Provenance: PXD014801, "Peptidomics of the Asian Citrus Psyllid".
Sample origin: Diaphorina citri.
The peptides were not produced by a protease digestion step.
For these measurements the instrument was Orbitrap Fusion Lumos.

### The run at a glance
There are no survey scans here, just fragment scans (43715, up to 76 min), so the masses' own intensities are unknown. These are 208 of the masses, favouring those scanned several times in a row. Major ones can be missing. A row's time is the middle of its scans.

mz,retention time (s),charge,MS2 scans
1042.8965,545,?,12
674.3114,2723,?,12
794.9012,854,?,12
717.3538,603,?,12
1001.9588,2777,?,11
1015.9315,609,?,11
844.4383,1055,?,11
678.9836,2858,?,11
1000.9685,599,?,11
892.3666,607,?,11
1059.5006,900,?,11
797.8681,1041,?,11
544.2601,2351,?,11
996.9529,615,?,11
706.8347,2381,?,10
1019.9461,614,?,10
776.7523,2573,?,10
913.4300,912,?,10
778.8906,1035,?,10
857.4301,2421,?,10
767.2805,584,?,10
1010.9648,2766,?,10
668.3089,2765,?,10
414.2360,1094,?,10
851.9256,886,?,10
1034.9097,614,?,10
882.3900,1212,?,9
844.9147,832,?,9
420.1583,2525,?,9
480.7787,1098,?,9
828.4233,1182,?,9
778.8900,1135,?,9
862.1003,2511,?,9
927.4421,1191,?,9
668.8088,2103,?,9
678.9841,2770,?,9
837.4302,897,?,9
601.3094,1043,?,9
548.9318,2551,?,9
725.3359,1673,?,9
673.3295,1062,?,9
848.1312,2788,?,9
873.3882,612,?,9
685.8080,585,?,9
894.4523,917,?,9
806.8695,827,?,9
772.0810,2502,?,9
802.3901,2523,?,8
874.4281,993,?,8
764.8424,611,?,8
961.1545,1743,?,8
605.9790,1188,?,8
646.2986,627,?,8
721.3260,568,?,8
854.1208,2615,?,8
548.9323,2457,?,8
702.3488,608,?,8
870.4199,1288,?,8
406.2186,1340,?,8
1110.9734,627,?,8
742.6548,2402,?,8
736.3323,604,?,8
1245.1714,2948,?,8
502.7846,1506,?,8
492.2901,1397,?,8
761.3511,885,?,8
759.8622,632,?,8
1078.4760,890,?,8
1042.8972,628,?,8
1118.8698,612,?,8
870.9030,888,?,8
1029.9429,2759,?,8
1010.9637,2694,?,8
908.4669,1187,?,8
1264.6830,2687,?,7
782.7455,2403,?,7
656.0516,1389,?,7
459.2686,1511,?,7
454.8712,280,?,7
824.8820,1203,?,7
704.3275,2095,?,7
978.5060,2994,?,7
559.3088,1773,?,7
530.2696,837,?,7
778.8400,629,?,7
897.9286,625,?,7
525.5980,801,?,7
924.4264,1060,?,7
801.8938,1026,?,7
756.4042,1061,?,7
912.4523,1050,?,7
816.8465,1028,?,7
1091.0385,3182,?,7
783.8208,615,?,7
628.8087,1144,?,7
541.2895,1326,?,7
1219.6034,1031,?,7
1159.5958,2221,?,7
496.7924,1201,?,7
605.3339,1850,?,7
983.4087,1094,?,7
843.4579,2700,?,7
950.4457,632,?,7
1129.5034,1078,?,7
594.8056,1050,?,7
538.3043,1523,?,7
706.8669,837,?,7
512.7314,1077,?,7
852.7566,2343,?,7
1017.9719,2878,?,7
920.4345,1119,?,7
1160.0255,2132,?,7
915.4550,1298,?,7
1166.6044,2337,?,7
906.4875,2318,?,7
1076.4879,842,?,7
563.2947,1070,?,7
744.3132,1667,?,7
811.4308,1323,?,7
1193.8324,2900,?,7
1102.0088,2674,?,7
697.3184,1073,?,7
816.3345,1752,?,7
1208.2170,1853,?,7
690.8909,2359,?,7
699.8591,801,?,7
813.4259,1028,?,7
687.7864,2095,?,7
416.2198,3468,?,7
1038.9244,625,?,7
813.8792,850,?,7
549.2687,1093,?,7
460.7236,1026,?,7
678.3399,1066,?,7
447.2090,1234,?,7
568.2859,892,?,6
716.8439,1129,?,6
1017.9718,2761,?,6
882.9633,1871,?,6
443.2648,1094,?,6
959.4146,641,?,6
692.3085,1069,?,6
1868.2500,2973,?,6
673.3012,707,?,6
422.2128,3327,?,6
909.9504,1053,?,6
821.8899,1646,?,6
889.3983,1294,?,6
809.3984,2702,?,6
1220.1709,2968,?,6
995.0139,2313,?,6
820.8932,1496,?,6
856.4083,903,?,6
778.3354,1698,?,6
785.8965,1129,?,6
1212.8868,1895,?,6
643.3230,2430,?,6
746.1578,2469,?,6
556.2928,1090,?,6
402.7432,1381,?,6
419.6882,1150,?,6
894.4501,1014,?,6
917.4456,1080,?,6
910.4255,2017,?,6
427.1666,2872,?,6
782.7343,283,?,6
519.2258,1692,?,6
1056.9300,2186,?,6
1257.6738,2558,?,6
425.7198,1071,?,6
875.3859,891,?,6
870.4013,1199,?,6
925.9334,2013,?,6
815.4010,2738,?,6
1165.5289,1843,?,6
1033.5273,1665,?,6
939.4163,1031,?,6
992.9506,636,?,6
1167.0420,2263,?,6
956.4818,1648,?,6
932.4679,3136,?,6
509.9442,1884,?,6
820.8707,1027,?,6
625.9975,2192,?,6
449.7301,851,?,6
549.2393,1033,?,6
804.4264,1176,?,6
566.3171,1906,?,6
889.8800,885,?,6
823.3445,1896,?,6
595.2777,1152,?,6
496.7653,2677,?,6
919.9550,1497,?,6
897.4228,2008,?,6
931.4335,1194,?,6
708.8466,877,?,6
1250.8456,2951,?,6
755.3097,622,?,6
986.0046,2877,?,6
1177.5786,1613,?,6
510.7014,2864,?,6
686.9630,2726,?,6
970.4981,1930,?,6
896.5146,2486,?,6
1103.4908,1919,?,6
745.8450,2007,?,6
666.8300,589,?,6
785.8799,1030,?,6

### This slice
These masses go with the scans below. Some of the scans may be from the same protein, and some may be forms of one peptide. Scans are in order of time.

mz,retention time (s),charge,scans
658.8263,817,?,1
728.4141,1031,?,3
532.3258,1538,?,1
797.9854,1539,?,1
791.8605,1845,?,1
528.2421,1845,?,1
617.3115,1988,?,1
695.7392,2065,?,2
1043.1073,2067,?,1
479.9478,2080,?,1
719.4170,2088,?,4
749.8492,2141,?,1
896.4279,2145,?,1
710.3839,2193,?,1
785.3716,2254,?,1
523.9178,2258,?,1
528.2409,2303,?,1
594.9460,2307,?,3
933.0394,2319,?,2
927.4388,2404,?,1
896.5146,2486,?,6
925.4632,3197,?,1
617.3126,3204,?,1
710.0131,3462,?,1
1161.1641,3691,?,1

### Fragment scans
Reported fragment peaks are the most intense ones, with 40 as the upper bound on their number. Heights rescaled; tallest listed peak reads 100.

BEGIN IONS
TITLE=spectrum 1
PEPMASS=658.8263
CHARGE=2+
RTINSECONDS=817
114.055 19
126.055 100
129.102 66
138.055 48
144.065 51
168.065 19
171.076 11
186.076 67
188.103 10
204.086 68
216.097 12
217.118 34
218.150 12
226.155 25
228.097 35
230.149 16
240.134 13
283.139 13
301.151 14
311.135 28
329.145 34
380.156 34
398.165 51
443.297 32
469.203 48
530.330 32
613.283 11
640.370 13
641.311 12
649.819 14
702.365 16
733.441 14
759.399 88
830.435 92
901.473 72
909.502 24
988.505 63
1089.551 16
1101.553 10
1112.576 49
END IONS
Candidate sequences:
#1 (+42.01)-ANTSAAGGDSPKAK (prob. 99%)
Source protein: Bifunctional 3'-phosphoadenosine 5'-phosphosulfate synthase-like (LOC103517628, A0A3Q0JAI0)
Identified fragments:
114.055  b1
129.102  y1-H2O
188.103  NT-CO internal
216.097  NT internal
218.150  y2
226.155  PK internal
228.097  b2
301.151  a3
311.135  b3-H2O
329.145  b3
398.165  b4-H2O
443.297  y4
469.203  b5-H2O
530.330  y5
649.819  p-H2O++
759.399  y8
830.435  y9
901.473  y10
988.505  y11
1089.551  y12

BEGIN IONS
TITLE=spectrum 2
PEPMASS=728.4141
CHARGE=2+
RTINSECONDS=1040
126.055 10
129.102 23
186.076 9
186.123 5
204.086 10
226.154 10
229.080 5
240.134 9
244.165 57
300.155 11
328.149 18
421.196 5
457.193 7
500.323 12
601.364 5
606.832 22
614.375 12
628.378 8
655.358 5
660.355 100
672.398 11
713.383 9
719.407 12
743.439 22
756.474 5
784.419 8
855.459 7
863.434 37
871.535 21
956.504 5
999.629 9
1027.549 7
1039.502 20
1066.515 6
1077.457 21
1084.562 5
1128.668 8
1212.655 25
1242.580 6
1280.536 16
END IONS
Candidate sequences:
#1 (+42.01)-ADVEKKAATAGKPK (prob. 99%)
Source protein: 60S ribosomal protein L7 (LOC103511987, A0A3Q0IYW2)
Identified fragments:
129.102  y1-H2O
186.123  GK internal
226.154  y2-H2O
229.080  b2
244.165  y2
300.155  a3
328.149  b3
457.193  b4
500.323  y5
601.364  y6
606.832  b12++
614.375  y12++
655.358  b13++
672.398  y7
713.383  b6
719.407  p-H2O++
743.439  y8
784.419  b7
855.459  b8
871.535  y9
956.504  b9
999.629  y10
1027.549  b10
1084.562  b11
1128.668  y11
1212.655  b12

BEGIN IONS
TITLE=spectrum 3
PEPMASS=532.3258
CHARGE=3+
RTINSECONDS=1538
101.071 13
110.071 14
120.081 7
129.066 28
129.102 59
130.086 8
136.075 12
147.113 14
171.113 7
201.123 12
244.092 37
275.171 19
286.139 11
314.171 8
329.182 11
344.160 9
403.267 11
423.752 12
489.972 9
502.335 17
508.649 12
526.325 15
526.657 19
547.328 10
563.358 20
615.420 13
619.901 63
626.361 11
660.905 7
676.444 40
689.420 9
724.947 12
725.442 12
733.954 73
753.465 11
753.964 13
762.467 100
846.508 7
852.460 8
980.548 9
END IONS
Candidate sequences:
#1 AGDLLRPEKIVKGAK (prob. 99%)
Source protein: Uncharacterized protein LOC108252177 (LOC108252177, A0A3Q0IUW8)
Identified fragments:
101.071  a2
129.066  b2
129.102  y1-H2O
130.086  y1-NH3
147.113  y1
201.123  y2-NH3
244.092  b3
275.171  y3
286.139  GDL internal
403.267  y4
502.335  y5
508.649  y14+++
526.325  p-H2O+++
526.657  p-H2O+++ iso1
563.358  y10++
615.420  y6
619.901  y11++
626.361  b6
660.905  b12++
676.444  y12++
689.420  b13++
725.442  y13-NH3++
733.954  y13++
753.465  y14-H2O++
753.964  y14-H2O++ iso1
762.467  y14++
852.460  b8
980.548  b9

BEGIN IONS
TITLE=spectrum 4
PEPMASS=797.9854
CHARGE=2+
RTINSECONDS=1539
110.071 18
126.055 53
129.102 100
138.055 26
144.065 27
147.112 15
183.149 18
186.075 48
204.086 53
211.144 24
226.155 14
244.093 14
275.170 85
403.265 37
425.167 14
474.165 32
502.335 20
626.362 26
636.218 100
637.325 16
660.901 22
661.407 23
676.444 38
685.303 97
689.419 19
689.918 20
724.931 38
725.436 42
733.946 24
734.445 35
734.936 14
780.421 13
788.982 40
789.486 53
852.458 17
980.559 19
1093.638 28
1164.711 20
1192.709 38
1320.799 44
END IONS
The same neutral mass as scan 3, in a different charge state and at about the same time. The peaks in common include that scan's b12++, b13++, y1, y3, y4, y5, y12++ and y13++.
Candidate sequences:
#1 AGDLLRPEKIVKGAK (prob. 99%)
Source protein: Uncharacterized protein LOC108252177 (LOC108252177, A0A3Q0IUW8)
Identified fragments:
129.102  y1-H2O
147.112  y1
244.093  b3
275.170  y3
403.265  y4
502.335  y5
626.362  b6
660.901  b12++
661.407  b12++ iso1
676.444  y12++
689.419  b13++
689.918  b13++ iso1
724.931  b14++
725.436  y13-NH3++
733.946  y13++
734.445  y13++ iso1
788.982  p-H2O++
789.486  p-NH3++
852.458  b8
980.559  b9
1093.638  b10
1164.711  a11
1192.709  b11
1320.799  b12

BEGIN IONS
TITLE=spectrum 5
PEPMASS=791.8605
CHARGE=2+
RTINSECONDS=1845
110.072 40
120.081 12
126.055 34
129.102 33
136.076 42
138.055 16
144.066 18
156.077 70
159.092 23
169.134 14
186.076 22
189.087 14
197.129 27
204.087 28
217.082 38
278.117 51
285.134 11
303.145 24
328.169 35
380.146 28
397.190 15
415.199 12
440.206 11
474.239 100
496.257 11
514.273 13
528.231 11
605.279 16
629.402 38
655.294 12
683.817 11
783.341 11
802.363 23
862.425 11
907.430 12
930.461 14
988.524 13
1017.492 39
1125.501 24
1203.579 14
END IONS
Candidate sequences:
#1 SEYWSKFTNHFH (prob. 99%)
Source protein: Uncharacterized protein LOC108253501 (LOC108253501, A0A1S4ELN8)
Identified fragments:
110.072  Imm-H
120.081  Imm-F
136.076  Imm-Y
156.077  y1
159.092  Imm-W
189.087  a2
217.082  b2
285.134  y2-H2O
303.145  y2
380.146  b3
440.206  y3
655.294  y5
683.817  y10++
783.341  p-NH3++
802.363  y6
930.461  y7
1017.492  y8
1125.501  b9-H2O
1203.579  y9

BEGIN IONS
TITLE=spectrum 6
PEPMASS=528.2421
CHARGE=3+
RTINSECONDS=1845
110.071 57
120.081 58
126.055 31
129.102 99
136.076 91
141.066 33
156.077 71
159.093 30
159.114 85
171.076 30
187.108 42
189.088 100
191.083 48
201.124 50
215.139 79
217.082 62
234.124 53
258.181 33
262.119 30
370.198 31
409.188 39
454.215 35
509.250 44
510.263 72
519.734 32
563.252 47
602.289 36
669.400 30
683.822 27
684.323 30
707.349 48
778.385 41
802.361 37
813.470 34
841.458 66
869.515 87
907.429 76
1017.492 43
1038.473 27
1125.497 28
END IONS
The same neutral mass as scan 5, in a different charge state and at about the same time. Shared peaks include scan 5's b2, y1, y6, y8 and y10++.
Candidate sequences:
#1 SEYWSKFTNHFH (prob. 90%)
Source protein: Uncharacterized protein LOC108253501 (LOC108253501, A0A1S4ELN8)
Identified fragments:
110.071  Imm-H
120.081  Imm-F
136.076  Imm-Y
156.077  y1
159.093  Imm-W
189.088  a2
217.082  b2
509.250  y8++
563.252  b9-H2O++
602.289  y9++
683.822  y10++
684.323  y10++ iso1
802.361  y6
1017.492  y8
1125.497  b9-H2O

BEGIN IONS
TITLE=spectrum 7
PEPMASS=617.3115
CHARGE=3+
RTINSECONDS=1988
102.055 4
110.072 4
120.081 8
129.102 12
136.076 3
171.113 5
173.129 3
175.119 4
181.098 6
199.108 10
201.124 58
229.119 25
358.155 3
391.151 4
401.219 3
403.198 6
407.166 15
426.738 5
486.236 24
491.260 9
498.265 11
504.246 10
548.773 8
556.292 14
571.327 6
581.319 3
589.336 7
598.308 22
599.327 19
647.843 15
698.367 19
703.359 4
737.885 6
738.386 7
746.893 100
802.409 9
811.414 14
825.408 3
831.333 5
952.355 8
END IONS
Candidate sequences:
#1 DLEPTVVDEVRTGTYR (prob. 99%)
Source protein: Tubulin alpha chain (LOC103513788, A0A3Q0J2J8)
Identified fragments:
102.055  Imm-E
136.076  Imm-Y
171.113  PT-CO internal
175.119  y1
181.098  PT-H2O internal
199.108  PT internal
201.124  a2
229.119  b2
426.738  y7++
491.260  y8++
498.265  y13+++
548.773  y9++
598.308  y10++
647.843  y11++
698.367  y12++
737.885  y13-H2O++
738.386  y13-NH3++
746.893  y13++
802.409  y14-H2O++
811.414  y14++

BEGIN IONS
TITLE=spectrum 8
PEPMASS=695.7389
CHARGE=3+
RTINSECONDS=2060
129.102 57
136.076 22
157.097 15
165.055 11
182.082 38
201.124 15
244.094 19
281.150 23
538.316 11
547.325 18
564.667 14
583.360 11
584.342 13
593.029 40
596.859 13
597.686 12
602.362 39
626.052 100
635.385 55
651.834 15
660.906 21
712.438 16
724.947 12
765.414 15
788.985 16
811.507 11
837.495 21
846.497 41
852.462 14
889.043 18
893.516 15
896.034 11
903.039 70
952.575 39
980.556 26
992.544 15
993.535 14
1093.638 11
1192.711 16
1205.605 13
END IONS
Against scan 4, the neutral mass is about 490.24 Da heavier. Recurring here: scan 4's b3, b8, b9, b10, b11 and b12++. Shifted by that mass: that scan's y3 to 765.414 (y7 here), y4 to 893.516 (y8 here).
Candidate sequences:
#1 AGDLLRPEKIVKGAKDIVY (prob. 99%)
Source protein: Uncharacterized protein LOC108252177 (LOC108252177, A0A3Q0IUW8)
Identified fragments:
136.076  Imm-Y
182.082  y1
244.094  b3
281.150  y2
538.316  b10-H2O++
547.325  b10++
596.859  b11++
660.906  b12++
765.414  y7
788.985  b15++
837.495  b16-H2O++
846.497  b16++
852.462  b8
893.516  y8
903.039  b17++
952.575  b18++
980.556  b9
1093.638  b10
1192.711  b11

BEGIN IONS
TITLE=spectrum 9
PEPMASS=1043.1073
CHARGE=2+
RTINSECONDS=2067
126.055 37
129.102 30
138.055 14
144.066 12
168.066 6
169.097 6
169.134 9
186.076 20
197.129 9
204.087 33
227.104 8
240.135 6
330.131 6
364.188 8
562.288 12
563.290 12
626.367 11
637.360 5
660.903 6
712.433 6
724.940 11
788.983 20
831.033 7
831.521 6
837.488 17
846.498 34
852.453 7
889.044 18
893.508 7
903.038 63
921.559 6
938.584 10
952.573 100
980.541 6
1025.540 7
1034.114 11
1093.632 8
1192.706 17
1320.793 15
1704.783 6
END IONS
The same neutral mass as scan 8, at another charge and at about the same time. Shared peaks include that scan's b10, b11, b12++, b15++, b16++, b17++, b18++ and y8.
Candidate sequences:
#1 AGDLLRPEKIVKGAKDIVY (prob. 99%)
Source protein: Uncharacterized protein LOC108252177 (LOC108252177, A0A3Q0IUW8)
Identified fragments:
227.104  PE internal
626.367  b6
637.360  y5
660.903  b12++
724.940  b14++
788.983  b15++
837.488  b16-H2O++
846.498  b16++
852.453  b8
893.508  y8
903.038  b17++
921.559  y16++
952.573  b18++
980.541  b9
1034.114  p-H2O++
1093.632  b10
1192.706  b11
1320.793  b12

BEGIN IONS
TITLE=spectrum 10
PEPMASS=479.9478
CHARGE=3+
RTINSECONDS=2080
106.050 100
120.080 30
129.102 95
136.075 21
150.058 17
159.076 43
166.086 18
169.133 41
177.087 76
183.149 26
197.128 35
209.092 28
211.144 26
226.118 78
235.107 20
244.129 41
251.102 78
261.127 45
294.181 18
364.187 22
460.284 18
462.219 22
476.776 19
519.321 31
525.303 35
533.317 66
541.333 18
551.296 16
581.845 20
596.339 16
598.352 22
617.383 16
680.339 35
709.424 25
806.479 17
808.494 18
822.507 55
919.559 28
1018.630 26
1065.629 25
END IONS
Candidate sequences:
#1 DKPLAKLGEIPVAS (prob. 99%)
Source protein: 40S ribosomal protein S3 (Q0PWV7)
Identified fragments:
106.050  y1
159.076  y2-H2O
177.087  y2
226.118  b2-H2O
244.129  b2
476.776  b9++
525.303  b5
533.317  b10++
581.845  b11++
806.479  b8-NH3
1065.629  b10

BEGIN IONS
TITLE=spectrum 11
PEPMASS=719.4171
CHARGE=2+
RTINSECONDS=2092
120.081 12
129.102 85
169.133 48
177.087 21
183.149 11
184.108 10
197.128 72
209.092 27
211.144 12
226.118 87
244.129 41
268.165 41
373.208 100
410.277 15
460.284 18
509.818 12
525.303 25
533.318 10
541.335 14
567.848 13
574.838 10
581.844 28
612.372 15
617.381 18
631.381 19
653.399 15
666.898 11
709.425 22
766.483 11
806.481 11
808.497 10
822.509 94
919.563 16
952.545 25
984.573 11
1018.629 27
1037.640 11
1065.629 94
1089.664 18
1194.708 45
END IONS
Same neutral mass as scan 10, at another charge and at about the same time. Shared peaks include that scan's b2, b5, b10, b10++, b11++ and y2.
Candidate sequences:
#1 DKPLAKLGEIPVAS (prob. 99%)
Source protein: 40S ribosomal protein S3 (Q0PWV7)
Identified fragments:
169.133  PV-CO internal
177.087  y2
183.149  PL-CO internal
197.128  PV internal
211.144  PL internal
226.118  b2-H2O
244.129  b2
268.165  PVA internal
373.208  y4
410.277  KPLA internal
525.303  b5
533.318  b10++
581.844  b11++
631.381  b12++
653.399  b6
666.898  b13++
766.483  b7
806.481  b8-NH3
952.545  b9
984.573  y10
1037.640  a10
1065.629  b10
1194.708  y12

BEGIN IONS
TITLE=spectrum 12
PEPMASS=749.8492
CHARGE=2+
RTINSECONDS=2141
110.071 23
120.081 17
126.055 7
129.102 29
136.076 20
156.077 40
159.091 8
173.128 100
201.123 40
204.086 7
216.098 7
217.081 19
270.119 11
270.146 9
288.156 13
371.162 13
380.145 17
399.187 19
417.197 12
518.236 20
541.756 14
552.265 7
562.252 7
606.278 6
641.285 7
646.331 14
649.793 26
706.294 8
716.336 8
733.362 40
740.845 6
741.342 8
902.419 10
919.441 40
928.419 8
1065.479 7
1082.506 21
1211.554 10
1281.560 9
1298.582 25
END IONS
Candidate sequences:
#1 SISEYWSKFTNH (prob. 99%)
Source protein: Uncharacterized protein LOC108253501 (LOC108253501, A0A1S4ELN8)
Identified fragments:
110.071  Imm-H
120.081  Imm-F
136.076  Imm-Y
156.077  y1
159.091  Imm-W
173.128  a2
201.123  b2
216.098  TN internal
217.081  SE internal
270.119  y2
270.146  b3-H2O
288.156  b3
380.145  SEY internal
399.187  b4-H2O
417.197  b4
518.236  y4
541.756  y8++
562.252  b5-H2O
606.278  y9++
641.285  y10-NH3++
646.331  y5
649.793  y10++
716.336  y6-NH3
733.362  y6
740.845  p-H2O++
741.342  p-NH3++
902.419  y7-NH3
919.441  y7
1065.479  y8-NH3
1082.506  y8
1211.554  y9
1281.560  y10-NH3
1298.582  y10

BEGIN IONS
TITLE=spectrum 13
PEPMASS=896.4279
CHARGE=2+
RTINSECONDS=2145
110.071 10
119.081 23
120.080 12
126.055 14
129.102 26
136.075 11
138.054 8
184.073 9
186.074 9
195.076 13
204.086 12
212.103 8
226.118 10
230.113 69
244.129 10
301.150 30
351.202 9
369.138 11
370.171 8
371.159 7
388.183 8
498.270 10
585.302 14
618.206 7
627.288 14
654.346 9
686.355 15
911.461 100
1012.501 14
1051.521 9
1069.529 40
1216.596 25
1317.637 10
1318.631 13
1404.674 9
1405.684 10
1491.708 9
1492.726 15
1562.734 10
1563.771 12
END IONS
Candidate sequences:
#1 TQASSTFGTPGATSFGFK (prob. 99%)
Source protein: E3 SUMO-protein ligase RanBP2-like (LOC103510510, A0A3Q0IVQ6)
Identified fragments:
120.080  Imm-F
129.102  y1-H2O
212.103  b2-H2O
226.118  PGA internal
230.113  b2
301.150  b3
351.202  y3
370.171  b4-H2O
371.159  b4-NH3
388.183  b4
498.270  y4
585.302  y5
686.355  y6
911.461  y9
1012.501  y10
1051.521  y11-H2O
1069.529  y11
1216.596  y12
1317.637  y13
1318.631  y13 iso1
1404.674  y14
1405.684  y14 iso1
1491.708  y15
1562.734  y16

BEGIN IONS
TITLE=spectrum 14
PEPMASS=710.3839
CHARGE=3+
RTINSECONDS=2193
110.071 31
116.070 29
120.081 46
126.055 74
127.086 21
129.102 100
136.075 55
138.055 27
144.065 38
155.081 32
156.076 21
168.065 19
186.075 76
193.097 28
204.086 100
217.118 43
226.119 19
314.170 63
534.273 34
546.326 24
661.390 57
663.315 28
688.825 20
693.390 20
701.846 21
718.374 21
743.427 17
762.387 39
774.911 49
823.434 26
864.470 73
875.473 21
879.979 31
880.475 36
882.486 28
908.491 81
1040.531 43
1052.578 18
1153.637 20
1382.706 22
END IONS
Candidate sequences:
#1 SGAPHNVVITTSDRLPIGPPT (prob. 99%)
Source protein: E3 SUMO-protein ligase RanBP2-like (LOC103510510, A0A3Q0IVQ6)
Identified fragments:
110.071  Imm-H
217.118  y2
226.119  GAP internal
314.170  y3
663.315  b7
718.374  b14++
762.387  b8
774.911  b15++
823.434  b16++
875.473  b9
879.979  b17++
880.475  b17++ iso1
908.491  b18++
1052.578  y10
1153.637  y11

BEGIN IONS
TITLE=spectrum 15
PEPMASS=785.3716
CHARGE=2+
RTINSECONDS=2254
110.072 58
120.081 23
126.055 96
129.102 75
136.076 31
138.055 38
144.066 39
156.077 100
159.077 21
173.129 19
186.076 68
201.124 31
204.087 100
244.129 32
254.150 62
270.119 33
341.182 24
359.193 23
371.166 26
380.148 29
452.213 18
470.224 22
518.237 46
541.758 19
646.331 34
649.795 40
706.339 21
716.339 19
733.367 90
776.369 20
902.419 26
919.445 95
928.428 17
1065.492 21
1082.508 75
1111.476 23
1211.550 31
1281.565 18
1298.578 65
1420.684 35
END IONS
Relative to scan 12, the neutral mass is about 71.04 Da heavier. The peaks in common include that scan's y5, y6, y7, y8, y8++, y9, y10 and y10++. Moved by the same mass: scan 12's b3 to 359.193 (b4 here).
Candidate sequences:
#1 ASISEYWSKFTNH (prob. 99%)
Source protein: Uncharacterized protein LOC108253501 (LOC108253501, A0A1S4ELN8)
Identified fragments:
110.072  Imm-H
120.081  Imm-F
136.076  Imm-Y
156.077  y1
159.077  b2
173.129  SI-CO internal
201.124  SI internal
254.150  b3-H2O
270.119  y2
341.182  b4-H2O
359.193  b4
371.166  y3
380.148  SEY internal
470.224  b5-H2O
518.237  y4
541.758  y8++
646.331  y5
649.795  y10++
706.339  y11++
716.339  y6-NH3
733.367  y6
776.369  p-H2O++
902.419  y7-NH3
919.445  y7
1082.508  y8
1211.550  y9
1281.565  y10-NH3
1298.578  y10

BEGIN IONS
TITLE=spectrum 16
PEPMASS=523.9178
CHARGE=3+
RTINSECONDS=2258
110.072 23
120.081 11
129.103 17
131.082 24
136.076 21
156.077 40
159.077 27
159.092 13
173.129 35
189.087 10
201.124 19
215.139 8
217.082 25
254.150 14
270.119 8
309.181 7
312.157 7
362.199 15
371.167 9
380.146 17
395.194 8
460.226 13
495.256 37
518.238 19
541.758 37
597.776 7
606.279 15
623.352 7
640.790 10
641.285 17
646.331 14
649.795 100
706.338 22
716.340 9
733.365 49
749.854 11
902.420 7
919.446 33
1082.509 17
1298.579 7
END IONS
The same neutral mass as scan 15, at another charge and at about the same time. The peaks in common include scan 15's y5, y6, y7, y8, y8++, y10, y10++ and y11++.
Candidate sequences:
#1 ASISEYWSKFTNH (prob. 99%)
Source protein: Uncharacterized protein LOC108253501 (LOC108253501, A0A1S4ELN8)
Identified fragments:
110.072  Imm-H
120.081  Imm-F
131.082  a2
136.076  Imm-Y
156.077  y1
159.077  b2
159.092  Imm-W
173.129  SI-CO internal
189.087  SE-CO internal
201.124  SI internal
217.082  SE internal
254.150  b3-H2O
270.119  y2
371.167  y3
380.146  SEY internal
460.226  y7++
518.238  y4
541.758  y8++
606.279  y9++
640.790  y10-H2O++
641.285  y10-NH3++
646.331  y5
649.795  y10++
706.338  y11++
716.340  y6-NH3
733.365  y6
749.854  y12++
902.420  y7-NH3
919.446  y7
1082.509  y8
1298.579  y10

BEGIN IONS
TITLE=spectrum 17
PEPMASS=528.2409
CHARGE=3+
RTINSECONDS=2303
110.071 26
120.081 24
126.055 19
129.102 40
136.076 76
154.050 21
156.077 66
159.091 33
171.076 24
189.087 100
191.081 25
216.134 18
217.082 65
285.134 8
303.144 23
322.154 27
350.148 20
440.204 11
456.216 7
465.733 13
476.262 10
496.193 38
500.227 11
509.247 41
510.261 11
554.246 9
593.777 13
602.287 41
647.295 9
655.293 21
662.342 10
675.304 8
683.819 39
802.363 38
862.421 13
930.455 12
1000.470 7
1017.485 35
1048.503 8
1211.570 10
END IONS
Same precursor as scan 6, but 8 min later. Recurring here: scan 6's b2, y1, y6, y8, y8++, y9++ and y10++.
Candidate sequences:
#1 SEYWSKFTNHFH (prob. 99%)
Source protein: Uncharacterized protein LOC108253501 (LOC108253501, A0A1S4ELN8)
Identified fragments:
110.071  Imm-H
120.081  Imm-F
136.076  Imm-Y
156.077  y1
159.091  Imm-W
189.087  a2
216.134  SK internal
217.082  b2
285.134  y2-H2O
303.144  y2
322.154  YW-CO internal
350.148  YW internal
440.204  y3
456.216  y10+++
465.733  y7++
500.227  FTNH internal
509.247  y8++
554.246  y4
593.777  y9-NH3++
602.287  y9++
655.293  y5
675.304  y10-NH3++
683.819  y10++
802.363  y6
930.455  y7
1000.470  y8-NH3
1017.485  y8

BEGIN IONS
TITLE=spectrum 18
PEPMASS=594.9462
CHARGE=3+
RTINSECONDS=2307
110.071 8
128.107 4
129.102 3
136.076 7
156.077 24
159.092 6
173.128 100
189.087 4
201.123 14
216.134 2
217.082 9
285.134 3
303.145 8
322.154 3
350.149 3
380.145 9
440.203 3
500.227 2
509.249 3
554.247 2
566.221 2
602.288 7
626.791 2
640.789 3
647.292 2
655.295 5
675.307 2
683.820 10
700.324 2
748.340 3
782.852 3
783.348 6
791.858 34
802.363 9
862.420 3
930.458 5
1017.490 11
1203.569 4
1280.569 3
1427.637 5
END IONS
Against scan 5, the neutral mass is about 200.11 Da heavier. Shared peaks include that scan's y2, y3, y5, y6, y7, y8, y9 and y10++.
Candidate sequences:
#1 SISEYWSKFTNHFH (prob. 99%)
Source protein: Uncharacterized protein LOC108253501 (LOC108253501, A0A1S4ELN8)
Identified fragments:
110.071  Imm-H
136.076  Imm-Y
156.077  y1
159.092  Imm-W
173.128  a2
189.087  SE-CO internal
201.123  b2
216.134  SK internal
217.082  SE internal
285.134  y2-H2O
303.145  y2
322.154  YW-CO internal
350.149  YW internal
380.145  SEY internal
440.203  y3
500.227  FTNH internal
509.249  y8++
554.247  y4
566.221  SEYW internal
602.288  y9++
655.295  y5
675.307  y10-NH3++
683.820  y10++
748.340  y11++
782.852  y12-H2O++
783.348  y12-NH3++
791.858  y12++
802.363  y6
930.458  y7
1017.490  y8
1203.569  y9

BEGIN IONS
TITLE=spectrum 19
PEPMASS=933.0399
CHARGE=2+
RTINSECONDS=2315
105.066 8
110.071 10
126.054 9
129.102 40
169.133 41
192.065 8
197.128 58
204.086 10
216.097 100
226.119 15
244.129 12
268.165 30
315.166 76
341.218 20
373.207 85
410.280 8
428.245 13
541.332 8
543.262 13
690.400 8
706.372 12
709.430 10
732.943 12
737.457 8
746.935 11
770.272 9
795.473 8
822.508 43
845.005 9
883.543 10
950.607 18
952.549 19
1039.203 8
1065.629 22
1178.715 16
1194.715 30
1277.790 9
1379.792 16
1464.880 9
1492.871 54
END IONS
Against scan 10, this peptide measures about 427.24 Da heavier. Moved by the same mass, divided by the ion's charge: that scan's b5 to 952.549 (b9 here), b9++ to 690.400 (b13++ here), b10 to 1492.871 (b14 here), b10++ to 746.935 (b14++ here), b11++ to 795.473 (b15++ here).
Candidate sequences:
#1 SQVLDKPLAKLGEIPVAS (prob. 98%)
Source protein: 40S ribosomal protein S3 (Q0PWV7)
Identified fragments:
169.133  PV-CO internal
197.128  PV internal
216.097  b2
244.129  DK internal
268.165  PVA internal
315.166  b3
341.218  QVL internal
373.207  y4
428.245  b4
690.400  b13++
746.935  b14++
795.473  b15++
845.005  b16++
952.549  b9
1194.715  y12
1379.792  b13
1464.880  a14
1492.871  b14

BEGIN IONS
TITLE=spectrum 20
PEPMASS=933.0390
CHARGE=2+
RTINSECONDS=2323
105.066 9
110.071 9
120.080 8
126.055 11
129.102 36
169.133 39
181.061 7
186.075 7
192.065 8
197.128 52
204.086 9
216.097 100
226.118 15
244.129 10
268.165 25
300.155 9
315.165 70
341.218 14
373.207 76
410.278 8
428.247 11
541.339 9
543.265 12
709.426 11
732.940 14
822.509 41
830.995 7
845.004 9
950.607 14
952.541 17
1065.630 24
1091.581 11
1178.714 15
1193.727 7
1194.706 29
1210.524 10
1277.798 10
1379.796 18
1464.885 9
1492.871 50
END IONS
Same precursor as scan 19 and at about the same time. Shared peaks include that scan's b3, b4, b9, b13, b14, b16++, y4 and y12.
Candidate sequences:
#1 SQVLDKPLAKLGEIPVAS (prob. 99%)
Source protein: 40S ribosomal protein S3 (Q0PWV7)
Identified fragments:
169.133  PV-CO internal
197.128  PV internal
216.097  b2
244.129  DK internal
268.165  PVA internal
300.155  LGE internal
315.165  b3
341.218  QVL internal
373.207  y4
410.278  KPLA internal
428.247  b4
845.004  b16++
952.541  b9
1193.727  b11
1194.706  y12
1379.796  b13
1492.871  b14

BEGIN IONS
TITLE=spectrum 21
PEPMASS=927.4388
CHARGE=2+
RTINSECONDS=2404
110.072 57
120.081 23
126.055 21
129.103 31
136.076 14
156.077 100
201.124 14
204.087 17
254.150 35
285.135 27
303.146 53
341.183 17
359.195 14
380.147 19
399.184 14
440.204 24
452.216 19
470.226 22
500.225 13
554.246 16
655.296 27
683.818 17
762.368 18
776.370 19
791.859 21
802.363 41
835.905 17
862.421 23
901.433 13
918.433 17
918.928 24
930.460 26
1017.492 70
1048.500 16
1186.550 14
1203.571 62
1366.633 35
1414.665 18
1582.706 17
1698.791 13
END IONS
Relative to scan 18, the neutral mass is about 71.05 Da heavier. Shared peaks include scan 18's y4, y5, y6, y7, y8, y9, y10++ and y12++.
Candidate sequences:
#1 ASISEYWSKFTNHFH (prob. 99%)
Source protein: Uncharacterized protein LOC108253501 (LOC108253501, A0A1S4ELN8)
Identified fragments:
110.072  Imm-H
120.081  Imm-F
136.076  Imm-Y
156.077  y1
201.124  SI internal
254.150  b3-H2O
285.135  y2-H2O
303.146  y2
341.183  b4-H2O
359.195  b4
380.147  SEY internal
440.204  y3
470.226  b5-H2O
500.225  FTNH internal
554.246  y4
655.296  y5
683.818  y10++
776.370  b13++
791.859  y12++
802.363  y6
918.433  p-H2O++
918.928  p-NH3++
930.460  y7
1017.492  y8
1186.550  y9-NH3
1203.571  y9
1366.633  y10
1414.665  b12
1582.706  y12
1698.791  b14

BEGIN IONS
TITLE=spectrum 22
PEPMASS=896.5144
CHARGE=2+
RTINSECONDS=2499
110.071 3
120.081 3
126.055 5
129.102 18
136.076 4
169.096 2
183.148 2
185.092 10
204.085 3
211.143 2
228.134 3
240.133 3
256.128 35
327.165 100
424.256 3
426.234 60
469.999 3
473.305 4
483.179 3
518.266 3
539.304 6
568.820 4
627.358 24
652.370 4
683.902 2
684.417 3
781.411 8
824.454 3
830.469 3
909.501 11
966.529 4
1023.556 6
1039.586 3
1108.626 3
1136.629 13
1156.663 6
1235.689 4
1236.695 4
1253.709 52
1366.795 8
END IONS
Candidate sequences:
#1 (+42.01)-AAAAVLPPTKDIEKGGLV (prob. 99%)
Source protein: Small ribosomal subunit protein uS10 (LOC103513610, Q0PXW2)
Identified fragments:
183.148  LP-CO internal
185.092  b2
211.143  LP internal
228.134  a3
256.128  b3
327.165  b4
424.256  PPTK internal
426.234  b5
473.305  y5
539.304  b11++
627.358  y12++
652.370  PPTKDI internal
683.902  y13++
830.469  y8
1156.663  y11
1235.689  y12-H2O
1236.695  y12-NH3
1253.709  y12
1366.795  y13

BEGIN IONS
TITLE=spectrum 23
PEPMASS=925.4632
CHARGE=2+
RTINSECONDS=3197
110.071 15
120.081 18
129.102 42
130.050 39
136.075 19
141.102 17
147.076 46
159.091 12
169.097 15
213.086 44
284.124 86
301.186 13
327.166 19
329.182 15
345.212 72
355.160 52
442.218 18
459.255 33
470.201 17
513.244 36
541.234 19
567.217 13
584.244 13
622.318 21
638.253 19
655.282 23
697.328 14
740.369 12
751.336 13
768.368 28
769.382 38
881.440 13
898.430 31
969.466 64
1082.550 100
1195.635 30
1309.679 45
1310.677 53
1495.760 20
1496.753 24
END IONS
Candidate sequences:
#1 APDAWNILAEFYNPTK (prob. 99%)
Source protein: Bifunctional 3'-phosphoadenosine 5'-phosphosulfate synthase-like (LOC103517628, A0A3Q0JAI0)
Identified fragments:
120.081  Imm-F
129.102  y1-H2O
136.075  Imm-Y
141.102  a2
159.091  Imm-W
169.097  b2
213.086  PD internal
284.124  b3
327.166  a4
345.212  y3
355.160  b4
459.255  y4
470.201  PDAW internal
513.244  a5
541.234  b5
584.244  PDAWN internal
622.318  y5
638.253  b6-NH3
655.282  b6
697.328  PDAWNI internal
740.369  a7
751.336  b7-NH3
768.368  b7
769.382  y6
898.430  y7
969.466  y8
1082.550  y9
1195.635  y10
1309.679  y11
1310.677  y11 iso1
1495.760  y12
1496.753  y12 iso1

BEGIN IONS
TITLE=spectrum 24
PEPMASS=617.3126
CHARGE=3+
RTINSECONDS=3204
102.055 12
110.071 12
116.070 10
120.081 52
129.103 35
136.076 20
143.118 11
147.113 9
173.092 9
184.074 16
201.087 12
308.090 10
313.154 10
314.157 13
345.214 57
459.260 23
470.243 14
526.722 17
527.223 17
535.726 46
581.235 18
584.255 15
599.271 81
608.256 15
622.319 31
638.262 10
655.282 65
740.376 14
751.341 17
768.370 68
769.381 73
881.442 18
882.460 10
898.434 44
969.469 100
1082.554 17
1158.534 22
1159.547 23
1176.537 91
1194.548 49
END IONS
The same neutral mass as scan 23, at another charge and at about the same time. The peaks in common include that scan's b7, y3, y4, y5, y6, y7, y8 and y9.
Candidate sequences:
#1 APDAWNILAEFYNPTK (prob. 99%)
Source protein: Bifunctional 3'-phosphoadenosine 5'-phosphosulfate synthase-like (LOC103517628, A0A3Q0JAI0)
Identified fragments:
102.055  Imm-E
116.070  y2-NH3++
120.081  Imm-F
129.103  y1-H2O
136.076  Imm-Y
147.113  y1
173.092  AE-CO internal
201.087  AE internal
345.214  y3
459.260  y4
622.319  y5
638.262  b6-NH3
655.282  b6
740.376  a7
751.341  b7-NH3
768.370  b7
769.381  y6
881.442  b8
898.434  y7
969.469  y8
1082.554  y9

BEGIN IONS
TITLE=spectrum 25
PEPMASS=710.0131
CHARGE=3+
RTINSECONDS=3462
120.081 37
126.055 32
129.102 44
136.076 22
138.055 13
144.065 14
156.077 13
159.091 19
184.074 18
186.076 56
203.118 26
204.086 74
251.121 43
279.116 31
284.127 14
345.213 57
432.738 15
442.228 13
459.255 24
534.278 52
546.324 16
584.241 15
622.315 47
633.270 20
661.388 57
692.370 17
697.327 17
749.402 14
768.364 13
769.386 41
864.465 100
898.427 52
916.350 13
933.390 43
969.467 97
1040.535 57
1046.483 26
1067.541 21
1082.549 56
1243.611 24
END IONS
Against scan 24, this peptide measures about 278.10 Da heavier. The peaks in common include scan 24's y3, y4, y5, y6, y7, y8 and y9. Shifted by that mass: that scan's b6 to 933.390 (b8 here), b7 to 1046.483 (b9 here).
Candidate sequences:
#1 FMAPDAWNILAEFYNPTK (prob. 99%)
Source protein: Bifunctional 3'-phosphoadenosine 5'-phosphosulfate synthase-like (LOC103517628, A0A3Q0JAI0)
Identified fragments:
120.081  Imm-F
129.102  y1-H2O
136.076  Imm-Y
159.091  Imm-W
251.121  a2
279.116  b2
345.213  y3
442.228  y4-NH3
459.255  y4
584.241  PDAWN internal
622.315  y5
633.270  b6
697.327  PDAWNI internal
769.386  y6
898.427  y7
933.390  b8
969.467  y8
1046.483  b9
1082.549  y9

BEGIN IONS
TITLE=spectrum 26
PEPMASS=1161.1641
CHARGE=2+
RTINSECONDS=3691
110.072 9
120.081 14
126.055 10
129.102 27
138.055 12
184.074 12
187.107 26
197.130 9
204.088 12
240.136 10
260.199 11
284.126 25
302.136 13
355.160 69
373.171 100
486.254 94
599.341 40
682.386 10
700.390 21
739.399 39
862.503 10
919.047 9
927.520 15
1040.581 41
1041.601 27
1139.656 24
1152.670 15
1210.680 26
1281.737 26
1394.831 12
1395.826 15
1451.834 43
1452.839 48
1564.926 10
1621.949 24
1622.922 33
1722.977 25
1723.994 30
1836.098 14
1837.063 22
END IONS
Candidate sequences:
#1 (+42.01)-ASTAILTGLGLAAVGYAGRYILK (prob. 99%)
Source protein: Mitochondrial import inner membrane translocase subunit TIM14-like isoform X1 (LOC103508783, A0A1S3D0E9)
Identified fragments:
129.102  y1-H2O
260.199  y2
284.126  b3-H2O
302.136  b3
355.160  b4-H2O
373.171  b4
486.254  b5
599.341  b6
682.386  b7-H2O
700.390  b7
739.399  b8-H2O
927.520  b10
1040.581  b11
1139.656  y10
1152.670  p-NH3++
1210.680  y11
1281.737  b14
1394.831  y13
1395.826  y13 iso1
1451.834  y14
1452.839  y14 iso1
1564.926  y15
1621.949  y16
1722.977  y17
1723.994  y17 iso1
1836.098  y18

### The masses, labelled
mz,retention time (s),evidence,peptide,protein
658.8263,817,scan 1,(+42.01)-ANTSAAGGDSPKAK,Bifunctional 3'-phosphoadenosine 5'-phosphosulfate synthase-like (A0A3Q0JAI0)
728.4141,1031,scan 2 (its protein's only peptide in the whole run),(+42.01)-ADVEKKAATAGKPK,60S ribosomal protein L7 (A0A3Q0IYW2) (rests on one peptide)
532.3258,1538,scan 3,AGDLLRPEKIVKGAK,Uncharacterized protein LOC108252177 (A0A3Q0IUW8)
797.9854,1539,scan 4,AGDLLRPEKIVKGAK,Uncharacterized protein LOC108252177 (A0A3Q0IUW8)
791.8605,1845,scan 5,SEYWSKFTNHFH,Uncharacterized protein LOC108253501 (A0A1S4ELN8)
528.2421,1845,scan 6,SEYWSKFTNHFH,Uncharacterized protein LOC108253501 (A0A1S4ELN8)
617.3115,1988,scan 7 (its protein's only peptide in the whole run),DLEPTVVDEVRTGTYR,Tubulin alpha chain (A0A3Q0J2J8) (rests on one peptide)
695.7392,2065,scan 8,AGDLLRPEKIVKGAKDIVY,Uncharacterized protein LOC108252177 (A0A3Q0IUW8)
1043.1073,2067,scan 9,AGDLLRPEKIVKGAKDIVY,Uncharacterized protein LOC108252177 (A0A3Q0IUW8)
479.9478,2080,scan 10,DKPLAKLGEIPVAS,40S ribosomal protein S3 (Q0PWV7)
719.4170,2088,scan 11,DKPLAKLGEIPVAS,40S ribosomal protein S3 (Q0PWV7)
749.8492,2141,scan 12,SISEYWSKFTNH,Uncharacterized protein LOC108253501 (A0A1S4ELN8)
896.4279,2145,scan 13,TQASSTFGTPGATSFGFK,E3 SUMO-protein ligase RanBP2-like (A0A3Q0IVQ6)
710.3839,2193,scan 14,SGAPHNVVITTSDRLPIGPPT,E3 SUMO-protein ligase RanBP2-like (A0A3Q0IVQ6)
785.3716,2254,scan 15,ASISEYWSKFTNH,Uncharacterized protein LOC108253501 (A0A1S4ELN8)
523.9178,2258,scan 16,ASISEYWSKFTNH,Uncharacterized protein LOC108253501 (A0A1S4ELN8)
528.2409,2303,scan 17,SEYWSKFTNHFH,Uncharacterized protein LOC108253501 (A0A1S4ELN8)
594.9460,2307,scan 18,SISEYWSKFTNHFH,Uncharacterized protein LOC108253501 (A0A1S4ELN8)
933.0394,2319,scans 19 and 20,SQVLDKPLAKLGEIPVAS,40S ribosomal protein S3 (Q0PWV7)
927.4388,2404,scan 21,ASISEYWSKFTNHFH,Uncharacterized protein LOC108253501 (A0A1S4ELN8)
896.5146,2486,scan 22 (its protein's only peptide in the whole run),(+42.01)-AAAAVLPPTKDIEKGGLV,Small ribosomal subunit protein uS10 (Q0PXW2) (rests on one peptide)
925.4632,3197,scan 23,APDAWNILAEFYNPTK,Bifunctional 3'-phosphoadenosine 5'-phosphosulfate synthase-like (A0A3Q0JAI0)
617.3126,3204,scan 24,APDAWNILAEFYNPTK,Bifunctional 3'-phosphoadenosine 5'-phosphosulfate synthase-like (A0A3Q0JAI0)
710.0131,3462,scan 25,FMAPDAWNILAEFYNPTK,Bifunctional 3'-phosphoadenosine 5'-phosphosulfate synthase-like (A0A3Q0JAI0)
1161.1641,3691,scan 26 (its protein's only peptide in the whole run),(+42.01)-ASTAILTGLGLAAVGYAGRYILK,Mitochondrial import inner membrane translocase subunit TIM14-like isoform X1 (A0A1S3D0E9) (rests on one peptide)

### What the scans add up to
- Scans 1, 23, 24 and 25: 3 peptides of Bifunctional 3'-phosphoadenosine 5'-phosphosulfate synthase-like (LOC103517628, A0A3Q0JAI0). These scans cover residues 2-15 and 498-515 of its 515 residues.
- Scans 3, 4, 8 and 9: 2 peptides of Uncharacterized protein LOC108252177 (LOC108252177, A0A3Q0IUW8). These scans cover residues 87-105 of its 193 residues.
- Scans 5, 6, 12, 15, 16, 17, 18 and 21: 5 peptides of Uncharacterized protein LOC108253501 (LOC108253501, A0A1S4ELN8). These scans cover residues 23-37 of its 245 residues.
- Scans 10, 11, 19 and 20: 2 peptides of 40S ribosomal protein S3 (Q0PWV7). These scans cover residues 203-220 of its 220 residues.
- Scans 13 and 14: 2 peptides of E3 SUMO-protein ligase RanBP2-like (LOC103510510, A0A3Q0IVQ6). These scans cover residues 132-152 and 605-622 of its 1144 residues.